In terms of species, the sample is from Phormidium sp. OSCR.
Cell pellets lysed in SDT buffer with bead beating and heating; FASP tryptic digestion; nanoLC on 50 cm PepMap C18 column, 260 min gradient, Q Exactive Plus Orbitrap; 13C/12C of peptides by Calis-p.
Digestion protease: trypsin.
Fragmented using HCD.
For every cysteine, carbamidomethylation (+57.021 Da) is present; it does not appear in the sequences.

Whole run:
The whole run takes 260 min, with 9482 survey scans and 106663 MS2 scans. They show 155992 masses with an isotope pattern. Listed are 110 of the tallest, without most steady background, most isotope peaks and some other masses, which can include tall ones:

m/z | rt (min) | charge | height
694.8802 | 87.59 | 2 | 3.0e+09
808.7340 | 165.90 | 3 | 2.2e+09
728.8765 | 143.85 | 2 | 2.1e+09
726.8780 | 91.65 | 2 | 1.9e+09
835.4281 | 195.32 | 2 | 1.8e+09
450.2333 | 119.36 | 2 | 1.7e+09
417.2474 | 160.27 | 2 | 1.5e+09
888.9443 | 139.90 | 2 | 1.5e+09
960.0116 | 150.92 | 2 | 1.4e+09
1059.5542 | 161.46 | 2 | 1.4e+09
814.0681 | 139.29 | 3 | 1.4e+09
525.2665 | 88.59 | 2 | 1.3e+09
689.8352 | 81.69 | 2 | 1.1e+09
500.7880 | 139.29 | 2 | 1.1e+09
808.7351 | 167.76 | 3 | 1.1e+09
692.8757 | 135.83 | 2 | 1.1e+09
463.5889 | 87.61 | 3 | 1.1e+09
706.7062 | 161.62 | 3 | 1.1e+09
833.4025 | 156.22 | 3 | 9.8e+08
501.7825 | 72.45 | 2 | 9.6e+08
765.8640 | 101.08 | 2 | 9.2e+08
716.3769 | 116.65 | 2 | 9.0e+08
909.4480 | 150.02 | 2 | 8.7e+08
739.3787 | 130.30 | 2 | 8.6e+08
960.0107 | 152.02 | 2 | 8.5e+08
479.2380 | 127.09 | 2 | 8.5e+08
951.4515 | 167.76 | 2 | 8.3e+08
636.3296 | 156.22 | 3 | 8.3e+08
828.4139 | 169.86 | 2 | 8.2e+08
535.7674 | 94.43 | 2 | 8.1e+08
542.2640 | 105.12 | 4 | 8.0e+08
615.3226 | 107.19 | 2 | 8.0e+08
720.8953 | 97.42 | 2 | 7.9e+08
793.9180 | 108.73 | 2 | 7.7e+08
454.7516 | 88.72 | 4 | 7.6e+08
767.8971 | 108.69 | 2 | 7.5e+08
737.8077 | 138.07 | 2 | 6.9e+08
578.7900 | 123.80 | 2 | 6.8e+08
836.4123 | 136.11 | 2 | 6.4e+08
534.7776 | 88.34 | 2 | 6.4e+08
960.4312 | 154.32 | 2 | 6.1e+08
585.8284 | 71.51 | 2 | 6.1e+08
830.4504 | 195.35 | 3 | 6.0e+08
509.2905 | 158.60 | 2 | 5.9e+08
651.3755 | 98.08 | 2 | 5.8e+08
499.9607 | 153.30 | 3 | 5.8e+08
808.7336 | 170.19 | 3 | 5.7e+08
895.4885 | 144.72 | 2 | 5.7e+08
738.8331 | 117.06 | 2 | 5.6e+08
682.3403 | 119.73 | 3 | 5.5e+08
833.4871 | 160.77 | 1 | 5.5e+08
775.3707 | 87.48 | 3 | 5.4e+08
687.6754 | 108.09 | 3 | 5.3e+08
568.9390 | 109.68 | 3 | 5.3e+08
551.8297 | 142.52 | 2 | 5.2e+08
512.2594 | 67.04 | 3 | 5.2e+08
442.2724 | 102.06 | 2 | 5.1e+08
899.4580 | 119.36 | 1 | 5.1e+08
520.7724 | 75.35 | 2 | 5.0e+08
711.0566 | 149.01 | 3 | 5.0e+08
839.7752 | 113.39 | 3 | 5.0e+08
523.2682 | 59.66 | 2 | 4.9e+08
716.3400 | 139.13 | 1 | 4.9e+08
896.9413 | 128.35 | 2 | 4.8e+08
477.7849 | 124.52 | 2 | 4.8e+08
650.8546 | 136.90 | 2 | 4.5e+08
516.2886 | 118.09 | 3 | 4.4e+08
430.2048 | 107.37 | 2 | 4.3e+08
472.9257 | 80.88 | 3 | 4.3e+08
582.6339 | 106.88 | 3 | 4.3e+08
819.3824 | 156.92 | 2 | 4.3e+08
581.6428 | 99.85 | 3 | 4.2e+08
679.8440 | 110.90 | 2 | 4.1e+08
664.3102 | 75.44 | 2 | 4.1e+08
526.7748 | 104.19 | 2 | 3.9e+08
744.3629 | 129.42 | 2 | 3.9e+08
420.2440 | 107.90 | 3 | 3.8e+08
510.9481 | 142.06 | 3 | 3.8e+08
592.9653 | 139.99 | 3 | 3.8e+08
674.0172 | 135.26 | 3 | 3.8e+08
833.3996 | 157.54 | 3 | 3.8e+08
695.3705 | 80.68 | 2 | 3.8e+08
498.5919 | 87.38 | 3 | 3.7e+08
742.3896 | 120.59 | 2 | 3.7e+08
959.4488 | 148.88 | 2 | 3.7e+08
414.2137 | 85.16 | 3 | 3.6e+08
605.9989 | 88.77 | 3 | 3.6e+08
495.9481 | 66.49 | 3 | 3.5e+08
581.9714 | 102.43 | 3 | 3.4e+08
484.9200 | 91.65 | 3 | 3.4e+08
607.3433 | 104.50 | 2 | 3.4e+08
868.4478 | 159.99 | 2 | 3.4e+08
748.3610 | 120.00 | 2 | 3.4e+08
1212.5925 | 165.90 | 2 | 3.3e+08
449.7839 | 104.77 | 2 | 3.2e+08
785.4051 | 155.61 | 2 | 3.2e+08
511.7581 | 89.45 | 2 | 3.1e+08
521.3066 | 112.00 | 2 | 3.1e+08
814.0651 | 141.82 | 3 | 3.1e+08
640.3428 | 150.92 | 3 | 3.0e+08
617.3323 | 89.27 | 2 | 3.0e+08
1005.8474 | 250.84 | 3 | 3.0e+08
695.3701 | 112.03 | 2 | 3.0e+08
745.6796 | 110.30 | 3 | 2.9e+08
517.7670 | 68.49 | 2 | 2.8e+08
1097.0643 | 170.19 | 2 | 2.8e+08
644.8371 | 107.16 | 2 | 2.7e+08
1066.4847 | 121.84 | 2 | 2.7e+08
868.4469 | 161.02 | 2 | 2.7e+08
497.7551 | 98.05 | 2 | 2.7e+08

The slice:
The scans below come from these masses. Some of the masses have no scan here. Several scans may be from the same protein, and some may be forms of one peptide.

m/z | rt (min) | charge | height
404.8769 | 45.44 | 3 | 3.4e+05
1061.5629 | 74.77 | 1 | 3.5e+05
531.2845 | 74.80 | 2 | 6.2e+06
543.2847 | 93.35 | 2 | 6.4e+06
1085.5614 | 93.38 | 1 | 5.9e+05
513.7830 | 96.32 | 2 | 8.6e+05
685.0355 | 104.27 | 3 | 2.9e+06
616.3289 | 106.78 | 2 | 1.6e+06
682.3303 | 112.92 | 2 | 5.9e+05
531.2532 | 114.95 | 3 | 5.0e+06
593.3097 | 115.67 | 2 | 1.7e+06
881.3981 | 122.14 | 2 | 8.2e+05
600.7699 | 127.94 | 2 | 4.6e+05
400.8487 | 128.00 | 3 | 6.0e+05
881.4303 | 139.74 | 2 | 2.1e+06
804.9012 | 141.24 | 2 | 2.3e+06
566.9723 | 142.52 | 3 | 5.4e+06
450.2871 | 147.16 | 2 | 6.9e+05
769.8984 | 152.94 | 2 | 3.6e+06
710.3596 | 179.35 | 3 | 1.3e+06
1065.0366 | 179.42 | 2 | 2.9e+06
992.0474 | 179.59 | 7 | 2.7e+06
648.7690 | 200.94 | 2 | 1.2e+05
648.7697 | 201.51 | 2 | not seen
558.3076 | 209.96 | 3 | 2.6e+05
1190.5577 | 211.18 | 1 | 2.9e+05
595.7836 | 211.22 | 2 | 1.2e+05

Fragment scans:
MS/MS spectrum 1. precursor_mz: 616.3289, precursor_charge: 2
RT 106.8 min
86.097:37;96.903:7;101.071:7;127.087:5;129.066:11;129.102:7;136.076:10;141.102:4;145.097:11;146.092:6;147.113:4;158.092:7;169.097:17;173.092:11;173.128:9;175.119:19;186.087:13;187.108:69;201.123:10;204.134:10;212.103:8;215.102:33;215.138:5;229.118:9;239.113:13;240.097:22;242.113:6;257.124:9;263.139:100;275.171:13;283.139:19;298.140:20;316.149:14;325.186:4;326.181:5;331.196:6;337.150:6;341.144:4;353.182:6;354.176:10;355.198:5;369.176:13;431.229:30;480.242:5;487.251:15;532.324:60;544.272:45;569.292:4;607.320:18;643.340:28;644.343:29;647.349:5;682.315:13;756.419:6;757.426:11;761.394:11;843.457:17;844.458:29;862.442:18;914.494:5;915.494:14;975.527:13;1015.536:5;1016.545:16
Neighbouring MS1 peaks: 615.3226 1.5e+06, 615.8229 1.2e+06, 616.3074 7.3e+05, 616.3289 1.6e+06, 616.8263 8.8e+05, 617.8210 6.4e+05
Peak assignments: 175.119: y(1), 532.324: y(4), 647.349: y(5), 761.394: y(6), 862.442: y(7), 975.527: y(8), 257.124: b(2), 158.092: y(1)-NH3, 239.113: b(2)-H2O, 240.097: b(2)-NH3, 353.182: b(3)-NH3, 682.315: b(6)-H2O, 101.071: a(1), 607.320: precursor-H2O^2, 86.097: immonium L/I
Proposed sequence: QQLTNDPFIR
Match confidence: strong, 90%
Apparently also in the isolation window: DVTASLVGPDAGK (2+), giving 147.113: y(1), 204.134: y(2), 215.102: b(2), 275.171: y(3), 316.149: b(3), 487.251: y(5), 544.272: y(6), 643.340: y(7), 756.419: y(8), 843.457: y(9), 914.494: y(10), 1015.536: y(11)

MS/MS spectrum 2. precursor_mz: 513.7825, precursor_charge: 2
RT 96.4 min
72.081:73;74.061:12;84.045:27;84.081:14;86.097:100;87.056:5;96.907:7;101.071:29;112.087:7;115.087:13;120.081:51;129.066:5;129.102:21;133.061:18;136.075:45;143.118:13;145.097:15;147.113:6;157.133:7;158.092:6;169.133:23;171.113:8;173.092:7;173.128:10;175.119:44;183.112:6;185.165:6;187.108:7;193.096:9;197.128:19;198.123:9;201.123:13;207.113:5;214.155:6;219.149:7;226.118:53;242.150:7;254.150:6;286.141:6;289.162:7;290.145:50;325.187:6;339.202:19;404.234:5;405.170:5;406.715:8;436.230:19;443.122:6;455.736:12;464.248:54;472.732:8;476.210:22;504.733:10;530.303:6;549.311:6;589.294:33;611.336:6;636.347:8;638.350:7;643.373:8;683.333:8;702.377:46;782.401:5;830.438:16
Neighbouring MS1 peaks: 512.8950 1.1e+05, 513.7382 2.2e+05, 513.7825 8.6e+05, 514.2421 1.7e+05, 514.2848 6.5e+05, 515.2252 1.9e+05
Peak assignments: 175.119: y(1), 290.145: y(2), 405.170: y(3), 476.210: y(4), 589.294: y(5), 702.377: y(6), 830.438: y(7), 464.248: y(8)^2, 197.128: b(2), 325.187: b(3), 158.092: y(1)-NH3, 406.715: y(7)-H2O^2, 455.736: y(8)-NH3^2, 169.133: a(2), 198.123: int. PQ-CO, 214.155: int. QL-CO, 226.118: int. PQ, 242.150: int. QL, 339.202: int. PQL, 638.350: int. PQLLAD, 72.081: immonium V, 84.045: immonium Q-NH3, 86.097: immonium L/I, 101.071: immonium Q, 112.087: immonium R-NH3
Proposed sequence: VPQLLADDR
Match confidence: very strong, 99%

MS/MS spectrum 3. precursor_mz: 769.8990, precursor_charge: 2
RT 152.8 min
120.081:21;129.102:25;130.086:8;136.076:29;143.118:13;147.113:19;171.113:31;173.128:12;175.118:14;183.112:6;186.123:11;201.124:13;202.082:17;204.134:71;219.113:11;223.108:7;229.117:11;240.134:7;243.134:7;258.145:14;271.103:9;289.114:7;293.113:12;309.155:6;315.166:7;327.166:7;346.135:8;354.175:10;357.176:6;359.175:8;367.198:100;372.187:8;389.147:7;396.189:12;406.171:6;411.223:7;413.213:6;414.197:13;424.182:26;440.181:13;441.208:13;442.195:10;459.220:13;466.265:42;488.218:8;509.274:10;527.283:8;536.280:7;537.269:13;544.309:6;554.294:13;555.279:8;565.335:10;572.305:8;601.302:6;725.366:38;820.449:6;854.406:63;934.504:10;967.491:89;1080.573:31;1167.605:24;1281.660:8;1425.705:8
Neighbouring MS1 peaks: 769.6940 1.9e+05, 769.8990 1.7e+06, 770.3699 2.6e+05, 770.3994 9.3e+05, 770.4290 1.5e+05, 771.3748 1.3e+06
Peak assignments: 147.113: y(1), 204.134: y(2), 367.198: y(3), 466.265: y(4), 565.335: y(5), 725.366: y(6), 854.406: y(7), 967.491: y(8), 1080.573: y(9), 1167.605: y(10), 1281.660: y(11), 1425.705: y(13), 171.113: b(2), 258.145: b(3), 372.187: b(4), 459.220: b(5), 572.305: b(6), 129.102: y(1)-H2O, 130.086: y(1)-NH3, 186.123: y(2)-H2O, 240.134: b(3)-H2O, 354.175: b(4)-H2O, 441.208: b(5)-H2O, 442.195: b(5)-NH3, 554.294: b(6)-H2O, 555.279: b(6)-NH3, 143.118: a(2), 544.309: a(6), 173.128: int. SL-CO, 183.112: int. SL-H2O, 201.124: int. SL, 202.082: int. SN, 243.134: int. LE, 271.103: int. SNS-H2O, 289.114: int. SNS, 315.166: int. NSL, 346.135: int. GSNS, 359.175: int. CVV, 389.147: int. ECV, 488.218: int. ECVV, 136.076: immonium Y
Proposed sequence: LGSNSLLECVVYGK
Match confidence: very strong, 99%
Protein: Succinate dehydrogenase flavoprotein subunit (Osc7112_0753, K9VDK0, Phormidium nigroviride)

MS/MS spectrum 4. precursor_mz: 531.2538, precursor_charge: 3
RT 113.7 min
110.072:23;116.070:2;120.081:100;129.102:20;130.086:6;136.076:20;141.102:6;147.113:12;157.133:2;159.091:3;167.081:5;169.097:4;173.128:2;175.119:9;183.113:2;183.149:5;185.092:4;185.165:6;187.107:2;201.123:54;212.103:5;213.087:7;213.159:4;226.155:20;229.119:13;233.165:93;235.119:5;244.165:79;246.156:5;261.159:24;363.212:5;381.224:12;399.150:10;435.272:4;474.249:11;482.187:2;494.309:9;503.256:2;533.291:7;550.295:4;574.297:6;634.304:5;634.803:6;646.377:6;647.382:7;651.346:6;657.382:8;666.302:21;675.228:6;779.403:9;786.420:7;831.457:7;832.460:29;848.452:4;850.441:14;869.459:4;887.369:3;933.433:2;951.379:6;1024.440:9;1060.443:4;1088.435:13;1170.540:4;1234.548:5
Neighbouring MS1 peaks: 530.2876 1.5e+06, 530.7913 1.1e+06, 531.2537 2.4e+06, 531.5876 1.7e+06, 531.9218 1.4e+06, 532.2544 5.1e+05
Peak assignments: no ion series assigned
Proposed sequence: not identified

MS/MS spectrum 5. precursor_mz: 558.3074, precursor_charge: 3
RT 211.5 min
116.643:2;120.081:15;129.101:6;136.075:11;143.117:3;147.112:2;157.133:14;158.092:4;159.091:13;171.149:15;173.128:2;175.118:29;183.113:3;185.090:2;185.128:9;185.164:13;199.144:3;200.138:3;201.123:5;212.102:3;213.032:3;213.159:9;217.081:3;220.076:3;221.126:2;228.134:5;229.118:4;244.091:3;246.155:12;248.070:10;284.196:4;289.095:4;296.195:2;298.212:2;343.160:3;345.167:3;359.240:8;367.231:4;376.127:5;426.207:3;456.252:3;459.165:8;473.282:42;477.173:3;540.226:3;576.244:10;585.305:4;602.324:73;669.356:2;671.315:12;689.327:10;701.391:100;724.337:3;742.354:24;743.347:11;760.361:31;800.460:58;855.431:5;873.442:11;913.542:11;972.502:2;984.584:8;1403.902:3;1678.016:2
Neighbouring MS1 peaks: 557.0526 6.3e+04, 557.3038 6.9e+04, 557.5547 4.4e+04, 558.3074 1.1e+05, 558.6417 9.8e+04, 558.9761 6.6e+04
Peak assignments: 175.118: y(1), 246.155: y(2), 359.240: y(3), 473.282: y(4), 602.324: y(5), 701.391: y(6), 800.460: y(7), 913.542: y(8), 984.584: y(9), 248.070: b(2), 376.127: b(3), 477.173: b(4), 576.244: b(5), 689.327: b(6), 760.361: b(7), 873.442: b(8), 158.092: y(1)-NH3, 456.252: y(4)-NH3, 459.165: b(4)-H2O, 671.315: b(6)-H2O, 742.354: b(7)-H2O, 855.431: b(8)-H2O, 220.076: a(2), 157.133: int. LA-CO, 171.149: int. VV-CO, 173.128: int. TV-CO, 183.113: int. TV-H2O, 185.128: int. LA, 185.164: int. VL-CO, 199.144: int. VV, 200.138: int. NL-CO, 201.123: int. TV, 213.159: int. VL, 228.134: int. NL, 229.118: int. VE, 244.091: int. EN, 284.196: int. VLA, 289.095: int. CQ, 298.212: int. LAI, 343.160: int. VEN
Proposed sequence: SCQTVLAIVVENLAR
Match confidence: very strong, 99%

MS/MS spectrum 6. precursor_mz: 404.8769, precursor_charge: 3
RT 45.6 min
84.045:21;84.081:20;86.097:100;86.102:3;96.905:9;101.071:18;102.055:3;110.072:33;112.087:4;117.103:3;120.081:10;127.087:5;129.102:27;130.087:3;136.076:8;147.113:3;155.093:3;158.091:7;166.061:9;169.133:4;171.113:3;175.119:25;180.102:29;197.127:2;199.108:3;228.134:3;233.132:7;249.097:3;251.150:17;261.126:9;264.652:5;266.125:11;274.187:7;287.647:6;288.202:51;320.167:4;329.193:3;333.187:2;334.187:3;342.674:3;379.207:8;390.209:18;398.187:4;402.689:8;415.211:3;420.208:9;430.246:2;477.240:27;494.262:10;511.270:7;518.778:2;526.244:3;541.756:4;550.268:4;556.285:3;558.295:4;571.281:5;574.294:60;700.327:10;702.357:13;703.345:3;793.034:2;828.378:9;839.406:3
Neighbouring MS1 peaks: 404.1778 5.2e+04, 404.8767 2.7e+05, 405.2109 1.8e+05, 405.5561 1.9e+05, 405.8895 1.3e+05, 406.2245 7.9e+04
Peak assignments: 175.119: y(1), 333.187: y(3), 390.209: y(4), 477.240: y(5), 574.294: y(6), 287.647: y(6)^2, 702.357: y(7), 839.406: y(8), 420.208: y(8)^2, 550.268: y(10)^2, 261.126: b(2), 511.270: b(4), 320.167: b(5)^2, 158.091: y(1)-NH3, 556.285: y(6)-H2O, 342.674: y(7)-H2O^2, 541.756: y(10)-NH3^2, 197.127: b(2)-CH4SO, 233.132: a(2), 251.150: int. IH, 266.125: int. HQ, 379.207: int. IHQ, 398.187: int. M[+15.9949]IH, 526.244: int. M[+15.9949]IHQ, 84.045: immonium Q-NH3, 86.097: immonium L/I, 101.071: immonium Q, 110.072: immonium H, 112.087: immonium R-NH3
Proposed sequence: IM[+15.9949]IHQPSGGTR
Match confidence: very strong, 99%

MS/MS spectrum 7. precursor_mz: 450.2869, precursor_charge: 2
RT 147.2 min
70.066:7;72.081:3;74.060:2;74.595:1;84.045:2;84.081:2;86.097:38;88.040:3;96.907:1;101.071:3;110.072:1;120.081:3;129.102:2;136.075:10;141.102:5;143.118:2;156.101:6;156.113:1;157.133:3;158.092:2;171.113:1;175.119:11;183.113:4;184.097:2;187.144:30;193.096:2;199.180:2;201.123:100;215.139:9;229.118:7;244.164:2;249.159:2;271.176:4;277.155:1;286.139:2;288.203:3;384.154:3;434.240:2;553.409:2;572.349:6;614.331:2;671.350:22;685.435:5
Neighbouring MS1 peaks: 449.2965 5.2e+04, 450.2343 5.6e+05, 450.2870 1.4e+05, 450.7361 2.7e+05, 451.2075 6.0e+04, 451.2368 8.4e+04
Peak assignments: no ion series assigned
Proposed sequence: unassigned

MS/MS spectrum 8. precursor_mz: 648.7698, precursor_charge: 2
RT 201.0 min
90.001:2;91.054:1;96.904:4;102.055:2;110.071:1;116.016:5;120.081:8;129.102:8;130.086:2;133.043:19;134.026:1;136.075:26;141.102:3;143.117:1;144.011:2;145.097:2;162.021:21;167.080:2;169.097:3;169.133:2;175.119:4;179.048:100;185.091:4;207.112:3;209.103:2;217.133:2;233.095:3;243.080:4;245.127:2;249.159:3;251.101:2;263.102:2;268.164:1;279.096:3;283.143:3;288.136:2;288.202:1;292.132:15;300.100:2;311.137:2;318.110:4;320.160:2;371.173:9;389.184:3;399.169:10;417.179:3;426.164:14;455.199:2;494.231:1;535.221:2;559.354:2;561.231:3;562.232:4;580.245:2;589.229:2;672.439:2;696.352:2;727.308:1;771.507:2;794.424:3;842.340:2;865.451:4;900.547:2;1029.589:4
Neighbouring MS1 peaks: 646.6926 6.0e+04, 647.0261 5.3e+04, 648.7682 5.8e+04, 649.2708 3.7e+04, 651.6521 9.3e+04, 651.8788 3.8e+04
Peak assignments: 179.048: y(1), 292.132: y(2), 455.199: y(3), 318.110: b(3), 417.179: b(4), 580.245: b(5), 727.308: b(6), 842.340: b(7), 243.080: b(2)-H2O, 300.100: b(3)-H2O, 399.169: b(4)-H2O, 562.232: b(5)-H2O, 102.055: a(1), 233.095: a(2), 389.184: a(4), 251.101: int. DY-CO, 263.102: int. FD, 279.096: int. DY, 283.143: int. YF-CO, 288.136: int. MGV, 311.137: int. YF, 320.160: int. GVY, 426.164: int. YFD, 589.229: int. YFDY, 120.081: immonium F, 133.043: immonium C(cam), 136.075: immonium Y
Proposed sequence: EMGVYFDYIC
Match confidence: very strong, 99%

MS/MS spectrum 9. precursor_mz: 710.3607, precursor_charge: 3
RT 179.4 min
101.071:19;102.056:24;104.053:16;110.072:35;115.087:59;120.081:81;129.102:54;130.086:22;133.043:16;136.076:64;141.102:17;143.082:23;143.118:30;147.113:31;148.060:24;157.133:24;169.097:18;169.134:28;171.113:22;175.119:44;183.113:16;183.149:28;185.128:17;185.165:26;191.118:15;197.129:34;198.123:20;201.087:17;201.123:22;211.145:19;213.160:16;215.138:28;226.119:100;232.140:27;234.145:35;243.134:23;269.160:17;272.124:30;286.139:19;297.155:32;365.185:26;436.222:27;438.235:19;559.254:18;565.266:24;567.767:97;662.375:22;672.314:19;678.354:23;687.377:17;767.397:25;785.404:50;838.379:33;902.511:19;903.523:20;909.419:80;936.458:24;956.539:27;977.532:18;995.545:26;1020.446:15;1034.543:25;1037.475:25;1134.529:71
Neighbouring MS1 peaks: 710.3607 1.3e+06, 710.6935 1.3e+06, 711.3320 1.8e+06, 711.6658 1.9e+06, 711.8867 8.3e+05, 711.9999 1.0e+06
Peak assignments: 147.113: y(1), 234.145: y(2), 365.185: y(3), 436.222: y(4), 565.266: y(5), 678.354: y(6), 838.379: y(7), 909.419: y(8), 1037.475: y(9), 1134.529: y(10), 567.767: y(10)^2, 171.113: b(2), 785.404: b(8), 995.545: b(10), 129.102: y(1)-H2O, 130.086: y(1)-NH3, 1020.446: y(9)-NH3, 559.254: y(10)-NH3^2, 438.235: b(5)-H2O, 767.397: b(8)-H2O, 977.532: b(10)-H2O, 143.118: a(2), 272.124: int. GDV, 286.139: int. IGD, 297.155: int. PQA, 101.071: immonium Q, 102.056: immonium E, 104.053: immonium M, 133.043: immonium C(cam)
Proposed sequence: LGIGDVTEPLPQACLEAMSK
Match confidence: very strong, 99%

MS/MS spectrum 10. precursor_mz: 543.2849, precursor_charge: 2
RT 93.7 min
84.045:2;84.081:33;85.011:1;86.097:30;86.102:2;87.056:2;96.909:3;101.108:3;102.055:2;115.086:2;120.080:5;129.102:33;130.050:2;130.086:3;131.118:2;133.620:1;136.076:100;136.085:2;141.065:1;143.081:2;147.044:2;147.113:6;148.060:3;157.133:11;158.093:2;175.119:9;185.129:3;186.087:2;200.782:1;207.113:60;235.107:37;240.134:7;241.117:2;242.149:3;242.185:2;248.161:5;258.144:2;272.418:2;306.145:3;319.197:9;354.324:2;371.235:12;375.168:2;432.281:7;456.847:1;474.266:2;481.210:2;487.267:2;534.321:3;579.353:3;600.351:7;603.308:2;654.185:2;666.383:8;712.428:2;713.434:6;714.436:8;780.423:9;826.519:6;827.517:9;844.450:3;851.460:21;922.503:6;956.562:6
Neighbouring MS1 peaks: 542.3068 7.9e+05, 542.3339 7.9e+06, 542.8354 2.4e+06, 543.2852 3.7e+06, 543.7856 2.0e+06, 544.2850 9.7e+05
Peak assignments: 147.113: y(1), 248.161: y(2), 319.197: y(3), 432.281: y(4), 579.353: y(5), 666.383: y(6), 780.423: y(7), 851.460: y(8), 922.503: y(9), 235.107: b(2), 306.145: b(3), 129.102: y(1)-H2O, 130.086: y(1)-NH3, 207.113: a(2), 115.086: int. AA-CO, 143.081: int. AA, 157.133: int. LA-CO, 158.093: int. AN-CO, 185.129: int. LA, 186.087: int. AN, 84.081: immonium K-NH3, 86.097: immonium L/I, 87.056: immonium N, 101.108: immonium K, 120.080: immonium F, 136.076: immonium Y
Proposed sequence: YAANSFLATK
Match confidence: very strong, 99%

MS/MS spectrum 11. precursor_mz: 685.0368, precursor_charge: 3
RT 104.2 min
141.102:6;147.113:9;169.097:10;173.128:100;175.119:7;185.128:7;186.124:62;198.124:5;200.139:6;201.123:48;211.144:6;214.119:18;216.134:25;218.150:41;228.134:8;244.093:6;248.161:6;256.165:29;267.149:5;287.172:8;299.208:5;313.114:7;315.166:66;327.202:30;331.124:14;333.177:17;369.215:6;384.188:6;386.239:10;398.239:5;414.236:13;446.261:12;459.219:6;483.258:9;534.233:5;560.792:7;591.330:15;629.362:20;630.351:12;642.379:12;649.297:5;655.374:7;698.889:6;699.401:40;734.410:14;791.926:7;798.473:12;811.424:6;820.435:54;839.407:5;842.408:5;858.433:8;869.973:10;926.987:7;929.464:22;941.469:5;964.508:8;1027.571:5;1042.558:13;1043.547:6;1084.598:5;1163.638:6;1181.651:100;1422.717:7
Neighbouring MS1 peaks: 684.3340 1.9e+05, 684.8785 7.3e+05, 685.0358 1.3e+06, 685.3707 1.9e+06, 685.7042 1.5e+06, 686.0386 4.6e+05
Peak assignments: no ion series assigned
Proposed sequence: no confident match

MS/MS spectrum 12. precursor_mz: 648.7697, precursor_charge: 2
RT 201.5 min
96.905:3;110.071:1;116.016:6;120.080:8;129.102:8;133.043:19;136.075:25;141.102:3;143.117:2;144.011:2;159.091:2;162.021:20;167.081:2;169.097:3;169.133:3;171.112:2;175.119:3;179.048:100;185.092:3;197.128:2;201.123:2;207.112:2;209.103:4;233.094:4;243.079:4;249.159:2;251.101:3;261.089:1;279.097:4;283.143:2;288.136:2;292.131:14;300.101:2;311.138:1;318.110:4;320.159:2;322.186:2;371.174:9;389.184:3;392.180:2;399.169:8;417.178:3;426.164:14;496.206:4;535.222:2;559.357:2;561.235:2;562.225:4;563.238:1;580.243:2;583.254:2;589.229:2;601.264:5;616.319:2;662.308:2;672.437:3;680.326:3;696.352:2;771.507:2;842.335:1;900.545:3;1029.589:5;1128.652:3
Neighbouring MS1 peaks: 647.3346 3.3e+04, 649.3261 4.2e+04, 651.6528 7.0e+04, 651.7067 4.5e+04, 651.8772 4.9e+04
Same precursor as scan 8. The peaks in common include that scan's b(3), b(4), b(5), b(7), y(1) and y(2).
Peak assignments: 179.048: y(1), 292.131: y(2), 261.089: b(2), 318.110: b(3), 417.178: b(4), 580.243: b(5), 842.335: b(7), 243.079: b(2)-H2O, 300.101: b(3)-H2O, 399.169: b(4)-H2O, 562.225: b(5)-H2O, 233.094: a(2), 389.184: a(4), 251.101: int. DY-CO, 279.097: int. DY, 283.143: int. YF-CO, 288.136: int. MGV, 311.138: int. YF, 320.159: int. GVY, 392.180: int. DYI, 426.164: int. YFD, 589.229: int. YFDY, 120.080: immonium F, 133.043: immonium C(cam), 136.075: immonium Y
Proposed sequence: EMGVYFDYIC
Match confidence: very strong, 99%

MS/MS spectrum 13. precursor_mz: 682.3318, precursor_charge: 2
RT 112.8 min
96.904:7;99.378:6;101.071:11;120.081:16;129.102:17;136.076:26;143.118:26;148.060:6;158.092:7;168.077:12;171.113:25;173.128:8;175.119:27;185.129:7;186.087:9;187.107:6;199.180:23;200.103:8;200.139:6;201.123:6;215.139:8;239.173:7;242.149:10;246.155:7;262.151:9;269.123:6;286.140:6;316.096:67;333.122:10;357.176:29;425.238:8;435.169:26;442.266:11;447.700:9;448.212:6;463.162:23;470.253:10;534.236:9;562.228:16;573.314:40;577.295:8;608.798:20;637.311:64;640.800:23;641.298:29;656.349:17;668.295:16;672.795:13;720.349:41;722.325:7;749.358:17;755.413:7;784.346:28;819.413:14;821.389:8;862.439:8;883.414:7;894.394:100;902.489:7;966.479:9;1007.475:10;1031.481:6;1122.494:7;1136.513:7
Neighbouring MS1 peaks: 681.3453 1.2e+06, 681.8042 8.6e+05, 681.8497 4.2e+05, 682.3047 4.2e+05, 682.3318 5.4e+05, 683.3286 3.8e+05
Peak assignments: 175.119: y(1), 262.151: y(2), 448.212: y(4), 668.295: y(6), 894.394: y(8), 447.700: y(8)^2, 1007.475: y(9), 1122.494: y(10), 171.113: b(2), 242.149: b(3), 357.176: b(4), 158.092: y(1)-NH3, 143.118: a(2), 136.076: immonium Y
Proposed sequence: GLADLPEGYGESR
Match confidence: strong, 90%

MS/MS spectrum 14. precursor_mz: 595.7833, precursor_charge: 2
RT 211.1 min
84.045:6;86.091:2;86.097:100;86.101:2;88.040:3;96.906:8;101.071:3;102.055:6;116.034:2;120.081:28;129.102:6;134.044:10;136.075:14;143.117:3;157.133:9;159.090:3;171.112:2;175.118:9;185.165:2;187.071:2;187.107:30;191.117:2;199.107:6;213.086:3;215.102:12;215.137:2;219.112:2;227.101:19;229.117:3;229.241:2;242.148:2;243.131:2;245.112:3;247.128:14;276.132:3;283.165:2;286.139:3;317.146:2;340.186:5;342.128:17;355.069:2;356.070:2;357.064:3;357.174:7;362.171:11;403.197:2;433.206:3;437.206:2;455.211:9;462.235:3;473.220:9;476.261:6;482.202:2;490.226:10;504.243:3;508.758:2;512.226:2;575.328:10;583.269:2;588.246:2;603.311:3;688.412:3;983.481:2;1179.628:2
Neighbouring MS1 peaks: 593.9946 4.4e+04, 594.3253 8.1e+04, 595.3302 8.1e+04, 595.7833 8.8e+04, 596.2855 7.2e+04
Peak assignments: 134.044: y(1), 247.128: y(2), 473.220: y(4), 588.246: y(5), 215.102: b(2), 362.171: b(3), 433.206: b(4), 490.226: b(5), 603.311: b(6), 116.034: y(1)-H2O, 229.117: y(2)-H2O, 455.211: y(4)-H2O, 88.040: a(1), 187.107: a(2), 462.235: a(5), 143.117: int. GI-CO, 171.112: int. GI, 191.117: int. FA-CO, 199.107: int. PE-CO, 213.086: int. DP, 215.137: int. EL-CO, 219.112: int. FA, 227.101: int. PE, 242.148: int. AGI, 243.131: int. EL, 276.132: int. FAG, 286.139: int. GID, 340.186: int. PEL, 342.128: int. DPE, 357.174: int. AGID, 84.045: immonium E-H2O, 86.097: immonium L/I, 102.055: immonium E, 120.081: immonium F
Proposed sequence: DVFAGIDPELD
Match confidence: very strong, 99%

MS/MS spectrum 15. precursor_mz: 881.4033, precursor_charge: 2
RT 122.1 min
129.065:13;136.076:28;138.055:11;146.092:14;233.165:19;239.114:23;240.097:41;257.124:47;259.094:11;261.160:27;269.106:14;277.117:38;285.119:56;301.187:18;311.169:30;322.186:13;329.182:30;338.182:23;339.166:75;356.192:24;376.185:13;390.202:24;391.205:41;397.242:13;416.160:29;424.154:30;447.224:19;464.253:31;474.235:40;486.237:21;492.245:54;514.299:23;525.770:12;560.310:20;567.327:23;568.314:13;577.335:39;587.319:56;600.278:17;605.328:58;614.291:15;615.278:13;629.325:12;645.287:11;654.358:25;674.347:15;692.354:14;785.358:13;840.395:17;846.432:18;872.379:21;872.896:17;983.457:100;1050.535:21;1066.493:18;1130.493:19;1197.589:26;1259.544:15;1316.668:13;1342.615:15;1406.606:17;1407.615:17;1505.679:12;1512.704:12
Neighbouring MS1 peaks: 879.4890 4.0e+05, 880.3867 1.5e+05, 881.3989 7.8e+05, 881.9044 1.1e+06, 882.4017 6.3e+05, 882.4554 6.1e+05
Peak assignments: 285.119: y(2), 416.160: y(3), 600.278: y(5), 785.358: y(8), 983.457: y(10), 1130.493: y(11), 1259.544: y(12), 1406.606: y(13), 1505.679: y(14), 257.124: b(2), 356.192: b(3), 1066.493: y(11)-CH4SO, 1342.615: y(13)-CH4SO, 239.114: b(2)-H2O, 240.097: b(2)-NH3, 338.182: b(3)-H2O, 339.166: b(3)-NH3, 486.237: b(4)-NH3, 614.291: b(5)-H2O, 615.278: b(5)-NH3, 376.185: int. VFE, 424.154: int. FEM[+15.9949], 1407.615: y(13) isotope
Proposed sequence: QQVFEM[+15.9949]PTGGAAIMHE
Match confidence: very strong, 99%

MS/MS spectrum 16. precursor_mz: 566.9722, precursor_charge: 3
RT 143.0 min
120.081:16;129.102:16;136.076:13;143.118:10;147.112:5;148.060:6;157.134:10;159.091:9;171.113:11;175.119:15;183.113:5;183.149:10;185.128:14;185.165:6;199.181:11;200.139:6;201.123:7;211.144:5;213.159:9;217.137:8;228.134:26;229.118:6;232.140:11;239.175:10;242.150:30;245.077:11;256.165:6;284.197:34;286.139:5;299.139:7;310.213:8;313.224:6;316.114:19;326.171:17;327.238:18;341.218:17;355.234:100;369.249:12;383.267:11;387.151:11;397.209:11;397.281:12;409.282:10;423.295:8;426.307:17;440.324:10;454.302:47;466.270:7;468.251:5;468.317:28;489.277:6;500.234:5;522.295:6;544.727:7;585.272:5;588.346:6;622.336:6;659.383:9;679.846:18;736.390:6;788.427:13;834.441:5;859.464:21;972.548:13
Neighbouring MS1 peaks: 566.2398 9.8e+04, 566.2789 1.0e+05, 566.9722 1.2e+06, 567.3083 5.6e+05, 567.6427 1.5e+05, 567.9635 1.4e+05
Peak assignments: 175.119: y(1), 232.140: y(2), 489.277: y(4), 588.346: y(5), 659.383: y(6), 788.427: y(7), 859.464: y(8), 972.548: y(9), 522.295: y(10)^2, 622.336: y(12)^2, 679.846: y(13)^2, 736.390: y(14)^2, 228.134: b(3), 341.218: b(4), 200.139: a(3), 313.224: a(4), 256.165: int. AAL, 284.197: int. GLI, 316.114: int. DEA, 387.151: int. DEAA
Proposed sequence: GGLIDEAALAEAVKEGR
Match confidence: very strong, 99%

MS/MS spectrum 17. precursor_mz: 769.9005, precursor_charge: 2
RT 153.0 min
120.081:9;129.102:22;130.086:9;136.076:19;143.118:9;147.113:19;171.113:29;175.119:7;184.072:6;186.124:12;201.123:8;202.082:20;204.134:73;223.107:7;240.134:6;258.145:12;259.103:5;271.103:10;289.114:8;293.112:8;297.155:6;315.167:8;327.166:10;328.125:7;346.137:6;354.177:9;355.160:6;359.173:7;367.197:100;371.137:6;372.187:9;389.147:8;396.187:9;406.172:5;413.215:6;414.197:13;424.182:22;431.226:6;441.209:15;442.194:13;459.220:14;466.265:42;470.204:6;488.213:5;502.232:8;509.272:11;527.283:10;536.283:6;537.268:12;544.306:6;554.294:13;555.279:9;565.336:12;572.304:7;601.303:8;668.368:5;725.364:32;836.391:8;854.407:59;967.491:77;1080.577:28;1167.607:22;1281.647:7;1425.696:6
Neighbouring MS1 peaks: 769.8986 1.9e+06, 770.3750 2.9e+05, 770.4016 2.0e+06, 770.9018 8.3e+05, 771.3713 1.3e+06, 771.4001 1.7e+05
Same precursor as scan 3 and at about the same time. Shared peaks include that scan's y(5), y(6), y(7), y(8), y(9), y(10), y(11) and y(13).
Peak assignments: 147.113: y(1), 204.134: y(2), 367.197: y(3), 466.265: y(4), 565.336: y(5), 725.364: y(6), 854.407: y(7), 967.491: y(8), 1080.577: y(9), 1167.607: y(10), 1281.647: y(11), 1425.696: y(13), 171.113: b(2), 258.145: b(3), 372.187: b(4), 459.220: b(5), 572.304: b(6), 129.102: y(1)-H2O, 130.086: y(1)-NH3, 186.124: y(2)-H2O, 836.391: y(7)-H2O, 240.134: b(3)-H2O, 354.177: b(4)-H2O, 355.160: b(4)-NH3, 441.209: b(5)-H2O, 442.194: b(5)-NH3, 554.294: b(6)-H2O, 555.279: b(6)-NH3, 668.368: b(7)-NH3, 143.118: a(2), 431.226: a(5), 544.306: a(6), 184.072: int. SN-H2O, 201.123: int. SL, 202.082: int. SN, 259.103: int. GSN, 271.103: int. SNS-H2O, 289.114: int. SNS, 297.155: int. NSL-H2O, 315.167: int. NSL, 346.137: int. GSNS, 359.173: int. CVV, 371.137: int. ECV-H2O, 389.147: int. ECV, 488.213: int. ECVV, 502.232: int. LECV, 136.076: immonium Y
Proposed sequence: LGSNSLLECVVYGK
Match confidence: very strong, 99%
Protein: Succinate dehydrogenase flavoprotein subunit (Osc7112_0753, K9VDK0, Phormidium nigroviride)

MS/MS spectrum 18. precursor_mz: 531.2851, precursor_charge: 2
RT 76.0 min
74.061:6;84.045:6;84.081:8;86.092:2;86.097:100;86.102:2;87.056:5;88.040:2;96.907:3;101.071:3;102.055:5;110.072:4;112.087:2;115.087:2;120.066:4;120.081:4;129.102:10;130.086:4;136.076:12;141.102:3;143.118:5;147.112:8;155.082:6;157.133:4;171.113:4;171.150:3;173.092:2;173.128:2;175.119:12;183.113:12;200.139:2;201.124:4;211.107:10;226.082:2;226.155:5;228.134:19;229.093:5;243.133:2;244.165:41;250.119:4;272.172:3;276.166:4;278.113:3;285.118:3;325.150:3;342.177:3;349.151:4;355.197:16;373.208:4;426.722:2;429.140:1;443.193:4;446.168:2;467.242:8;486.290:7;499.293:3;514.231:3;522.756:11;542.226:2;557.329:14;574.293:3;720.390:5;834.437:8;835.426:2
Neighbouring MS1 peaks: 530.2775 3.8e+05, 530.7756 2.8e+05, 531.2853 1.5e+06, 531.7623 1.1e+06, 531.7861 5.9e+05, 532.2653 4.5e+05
Peak assignments: 147.112: y(1), 244.165: y(2), 373.208: y(3), 486.290: y(4), 557.329: y(5), 720.390: y(6), 834.437: y(7), 228.134: b(2), 342.177: b(3), 129.102: y(1)-H2O, 130.086: y(1)-NH3, 226.155: y(2)-H2O, 355.197: y(3)-H2O, 211.107: b(2)-NH3, 325.150: b(3)-NH3, 200.139: a(2), 229.093: int. NN, 243.133: int. IE, 250.119: int. NY-CO, 278.113: int. NY, 349.151: int. NYA, 84.045: immonium E-H2O, 84.081: immonium K-NH3, 86.097: immonium L/I, 87.056: immonium N, 102.055: immonium E, 136.076: immonium Y
Proposed sequence: LNNYAIEPK
Match confidence: very strong, 99%

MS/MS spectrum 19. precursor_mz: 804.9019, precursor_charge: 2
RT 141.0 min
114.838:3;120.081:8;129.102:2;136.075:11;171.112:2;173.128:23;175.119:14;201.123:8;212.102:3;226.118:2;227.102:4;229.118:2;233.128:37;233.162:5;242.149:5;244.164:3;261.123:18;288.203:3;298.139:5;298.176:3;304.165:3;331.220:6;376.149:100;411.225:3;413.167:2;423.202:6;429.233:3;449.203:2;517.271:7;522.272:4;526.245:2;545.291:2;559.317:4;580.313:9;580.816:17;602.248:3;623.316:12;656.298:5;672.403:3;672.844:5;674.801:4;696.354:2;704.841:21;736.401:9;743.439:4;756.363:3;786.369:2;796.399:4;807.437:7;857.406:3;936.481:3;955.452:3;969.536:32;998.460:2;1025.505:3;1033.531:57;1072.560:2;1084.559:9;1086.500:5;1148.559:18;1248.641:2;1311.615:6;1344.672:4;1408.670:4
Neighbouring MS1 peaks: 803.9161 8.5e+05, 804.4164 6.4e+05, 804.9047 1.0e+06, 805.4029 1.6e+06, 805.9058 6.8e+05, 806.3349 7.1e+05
Peak assignments: 175.119: y(1), 423.202: y(3), 522.272: y(4), 623.316: y(5), 736.401: y(6), 807.437: y(7), 936.481: y(8), 1033.531: y(9), 517.271: y(9)^2, 1148.559: y(10), 1311.615: y(11), 1408.670: y(12), 704.841: y(12)^2, 201.123: b(2), 298.176: b(3), 559.317: y(5)-CH4SO, 672.403: y(6)-CH4SO, 743.439: y(7)-CH4SO, 969.536: y(9)-CH4SO, 1084.559: y(10)-CH4SO, 1344.672: y(12)-CH4SO, 672.844: y(12)-CH4SO^2, 173.128: a(2), 298.139: int. PQ[+0.9840]A, 376.149: int. PYD, 411.225: int. PQ[+0.9840]AL, 413.167: int. DPQ[+0.9840]A, 449.203: int. TVTM[+15.9949], 602.248: int. PYDPQ[+0.9840], 136.075: immonium Y
Proposed sequence: SLPYDPQ[+0.9840]ALTVTM[+15.9949]R
Match confidence: very strong, 99%

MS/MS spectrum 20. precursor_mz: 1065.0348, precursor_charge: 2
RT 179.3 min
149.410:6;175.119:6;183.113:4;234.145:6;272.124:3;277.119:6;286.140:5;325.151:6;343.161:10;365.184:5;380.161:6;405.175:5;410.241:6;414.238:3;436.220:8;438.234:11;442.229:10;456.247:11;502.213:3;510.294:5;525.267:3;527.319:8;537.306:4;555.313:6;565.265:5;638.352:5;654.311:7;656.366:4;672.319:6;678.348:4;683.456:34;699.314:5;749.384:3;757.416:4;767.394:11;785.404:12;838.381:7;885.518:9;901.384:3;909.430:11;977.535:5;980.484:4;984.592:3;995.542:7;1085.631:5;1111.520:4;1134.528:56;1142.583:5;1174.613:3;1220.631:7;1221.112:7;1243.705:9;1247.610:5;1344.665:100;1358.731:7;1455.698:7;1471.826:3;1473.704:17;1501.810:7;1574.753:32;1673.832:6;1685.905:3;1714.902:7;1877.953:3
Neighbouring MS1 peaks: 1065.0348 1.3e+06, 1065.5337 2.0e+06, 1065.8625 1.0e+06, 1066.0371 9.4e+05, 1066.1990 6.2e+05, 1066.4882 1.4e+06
The same neutral mass as scan 9, in a different charge state and at about the same time. Shared peaks include that scan's b(10), y(2), y(3), y(4), y(5), y(6), y(7) and y(10).
Peak assignments: 234.145: y(2), 365.184: y(3), 436.220: y(4), 565.265: y(5), 678.348: y(6), 838.381: y(7), 1134.528: y(10), 1247.610: y(11), 1344.665: y(12), 1473.704: y(13), 1574.753: y(14), 1673.832: y(15), 456.247: b(5), 555.313: b(6), 656.366: b(7), 785.404: b(8), 995.542: b(10), 1455.698: y(13)-H2O, 438.234: b(5)-H2O, 537.306: b(6)-H2O, 638.352: b(7)-H2O, 767.394: b(8)-H2O, 977.535: b(10)-H2O, 527.319: a(6), 272.124: int. GDV, 286.140: int. IGD, 343.161: int. GIGD, 410.241: int. LPQA, 699.314: int. PQACLE
Proposed sequence: LGIGDVTEPLPQACLEAMSK
Match confidence: very strong, 99%

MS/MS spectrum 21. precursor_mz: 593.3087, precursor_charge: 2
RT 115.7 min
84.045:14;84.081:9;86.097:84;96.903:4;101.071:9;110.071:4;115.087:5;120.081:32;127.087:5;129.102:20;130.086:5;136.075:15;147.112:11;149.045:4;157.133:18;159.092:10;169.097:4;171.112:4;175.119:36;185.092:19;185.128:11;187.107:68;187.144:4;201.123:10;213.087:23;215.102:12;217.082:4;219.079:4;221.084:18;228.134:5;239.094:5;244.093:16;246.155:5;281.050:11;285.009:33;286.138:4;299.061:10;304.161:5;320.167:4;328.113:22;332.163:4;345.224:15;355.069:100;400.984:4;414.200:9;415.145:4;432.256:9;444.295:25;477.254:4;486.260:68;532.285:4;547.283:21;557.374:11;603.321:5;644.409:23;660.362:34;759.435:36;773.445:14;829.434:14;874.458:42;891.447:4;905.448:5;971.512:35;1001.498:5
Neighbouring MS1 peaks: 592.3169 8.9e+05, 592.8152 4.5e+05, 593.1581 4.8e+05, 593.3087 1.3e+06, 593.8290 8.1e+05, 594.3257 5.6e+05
Peak assignments: 175.119: y(1), 246.155: y(2), 345.224: y(3), 444.295: y(4), 557.374: y(5), 644.409: y(6), 759.435: y(7), 874.458: y(8), 971.512: y(9), 486.260: y(9)^2, 215.102: b(2), 477.254: y(9)-H2O^2, 187.107: a(2), 171.112: int. VA, 185.092: int. PD-CO, 201.123: int. SL, 213.087: int. PD, 328.113: int. PDD, 415.145: int. PDDS, 86.097: immonium L/I
Proposed sequence: DVPDDSLVVAR
Match confidence: very strong, 99%

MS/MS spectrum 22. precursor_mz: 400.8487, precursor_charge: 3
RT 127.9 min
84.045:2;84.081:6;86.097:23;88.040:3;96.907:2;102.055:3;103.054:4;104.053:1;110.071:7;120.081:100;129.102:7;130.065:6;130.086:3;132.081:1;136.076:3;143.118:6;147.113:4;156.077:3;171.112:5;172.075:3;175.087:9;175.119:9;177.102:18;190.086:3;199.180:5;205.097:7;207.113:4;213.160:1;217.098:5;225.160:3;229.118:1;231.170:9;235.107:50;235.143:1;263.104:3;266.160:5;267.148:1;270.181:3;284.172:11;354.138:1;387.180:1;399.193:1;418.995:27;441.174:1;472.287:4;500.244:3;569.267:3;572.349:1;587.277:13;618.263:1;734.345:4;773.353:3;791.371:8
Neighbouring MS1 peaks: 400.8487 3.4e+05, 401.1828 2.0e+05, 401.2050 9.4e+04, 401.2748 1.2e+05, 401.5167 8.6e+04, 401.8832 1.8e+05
Peak assignments: 147.113: y(1), 284.172: y(2), 399.193: y(3), 500.244: y(4), 587.277: y(5), 734.345: y(6), 791.371: y(7), 263.104: b(2), 129.102: y(1)-H2O, 130.086: y(1)-NH3, 266.160: y(2)-H2O, 267.148: y(2)-NH3, 569.267: y(5)-H2O, 773.353: y(7)-H2O, 387.180: y(7)-H2O^2, 88.040: a(1), 235.107: a(2), 177.102: int. FG-CO, 205.097: int. FG, 354.138: int. TDH, 441.174: int. STDH, 84.081: immonium K-NH3, 110.071: immonium H, 120.081: immonium F
Proposed sequence: DFFGFSTDHK
Match confidence: very strong, 99%

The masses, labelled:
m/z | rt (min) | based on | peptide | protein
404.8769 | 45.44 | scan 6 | IM[+15.9949]IHQPSGGTR | -
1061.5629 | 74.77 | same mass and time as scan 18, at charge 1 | LNNYAIEPK | -
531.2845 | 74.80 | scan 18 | LNNYAIEPK | -
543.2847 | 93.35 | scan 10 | YAANSFLATK | -
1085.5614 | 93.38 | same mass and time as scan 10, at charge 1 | YAANSFLATK | -
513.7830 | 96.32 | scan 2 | VPQLLADDR | -
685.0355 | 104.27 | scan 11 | unlabelled | -
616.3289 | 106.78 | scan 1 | QQLTNDPFIR | -
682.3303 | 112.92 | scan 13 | GLADLPEGYGESR | -
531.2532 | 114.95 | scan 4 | unlabelled | -
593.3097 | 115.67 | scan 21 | DVPDDSLVVAR | -
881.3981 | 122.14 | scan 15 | QQVFEM[+15.9949]PTGGAAIMHE | -
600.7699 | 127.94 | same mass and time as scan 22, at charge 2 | DFFGFSTDHK | -
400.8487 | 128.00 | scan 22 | DFFGFSTDHK | -
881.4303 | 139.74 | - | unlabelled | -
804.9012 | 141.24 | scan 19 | SLPYDPQ[+0.9840]ALTVTM[+15.9949]R | -
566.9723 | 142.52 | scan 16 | GGLIDEAALAEAVKEGR | -
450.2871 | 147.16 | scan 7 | unlabelled | -
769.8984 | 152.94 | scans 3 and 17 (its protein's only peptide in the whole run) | LGSNSLLECVVYGK | Succinate dehydrogenase flavoprotein subunit (K9VDK0) (rests on one peptide)
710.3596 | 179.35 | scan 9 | LGIGDVTEPLPQACLEAMSK | -
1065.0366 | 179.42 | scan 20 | LGIGDVTEPLPQACLEAMSK | -
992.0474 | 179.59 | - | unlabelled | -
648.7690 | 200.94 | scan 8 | EMGVYFDYIC | -
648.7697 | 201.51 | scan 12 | EMGVYFDYIC | -
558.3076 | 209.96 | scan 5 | SCQTVLAIVVENLAR | -
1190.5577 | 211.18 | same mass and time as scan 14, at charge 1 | DVFAGIDPELD | -
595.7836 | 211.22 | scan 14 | DVFAGIDPELD | -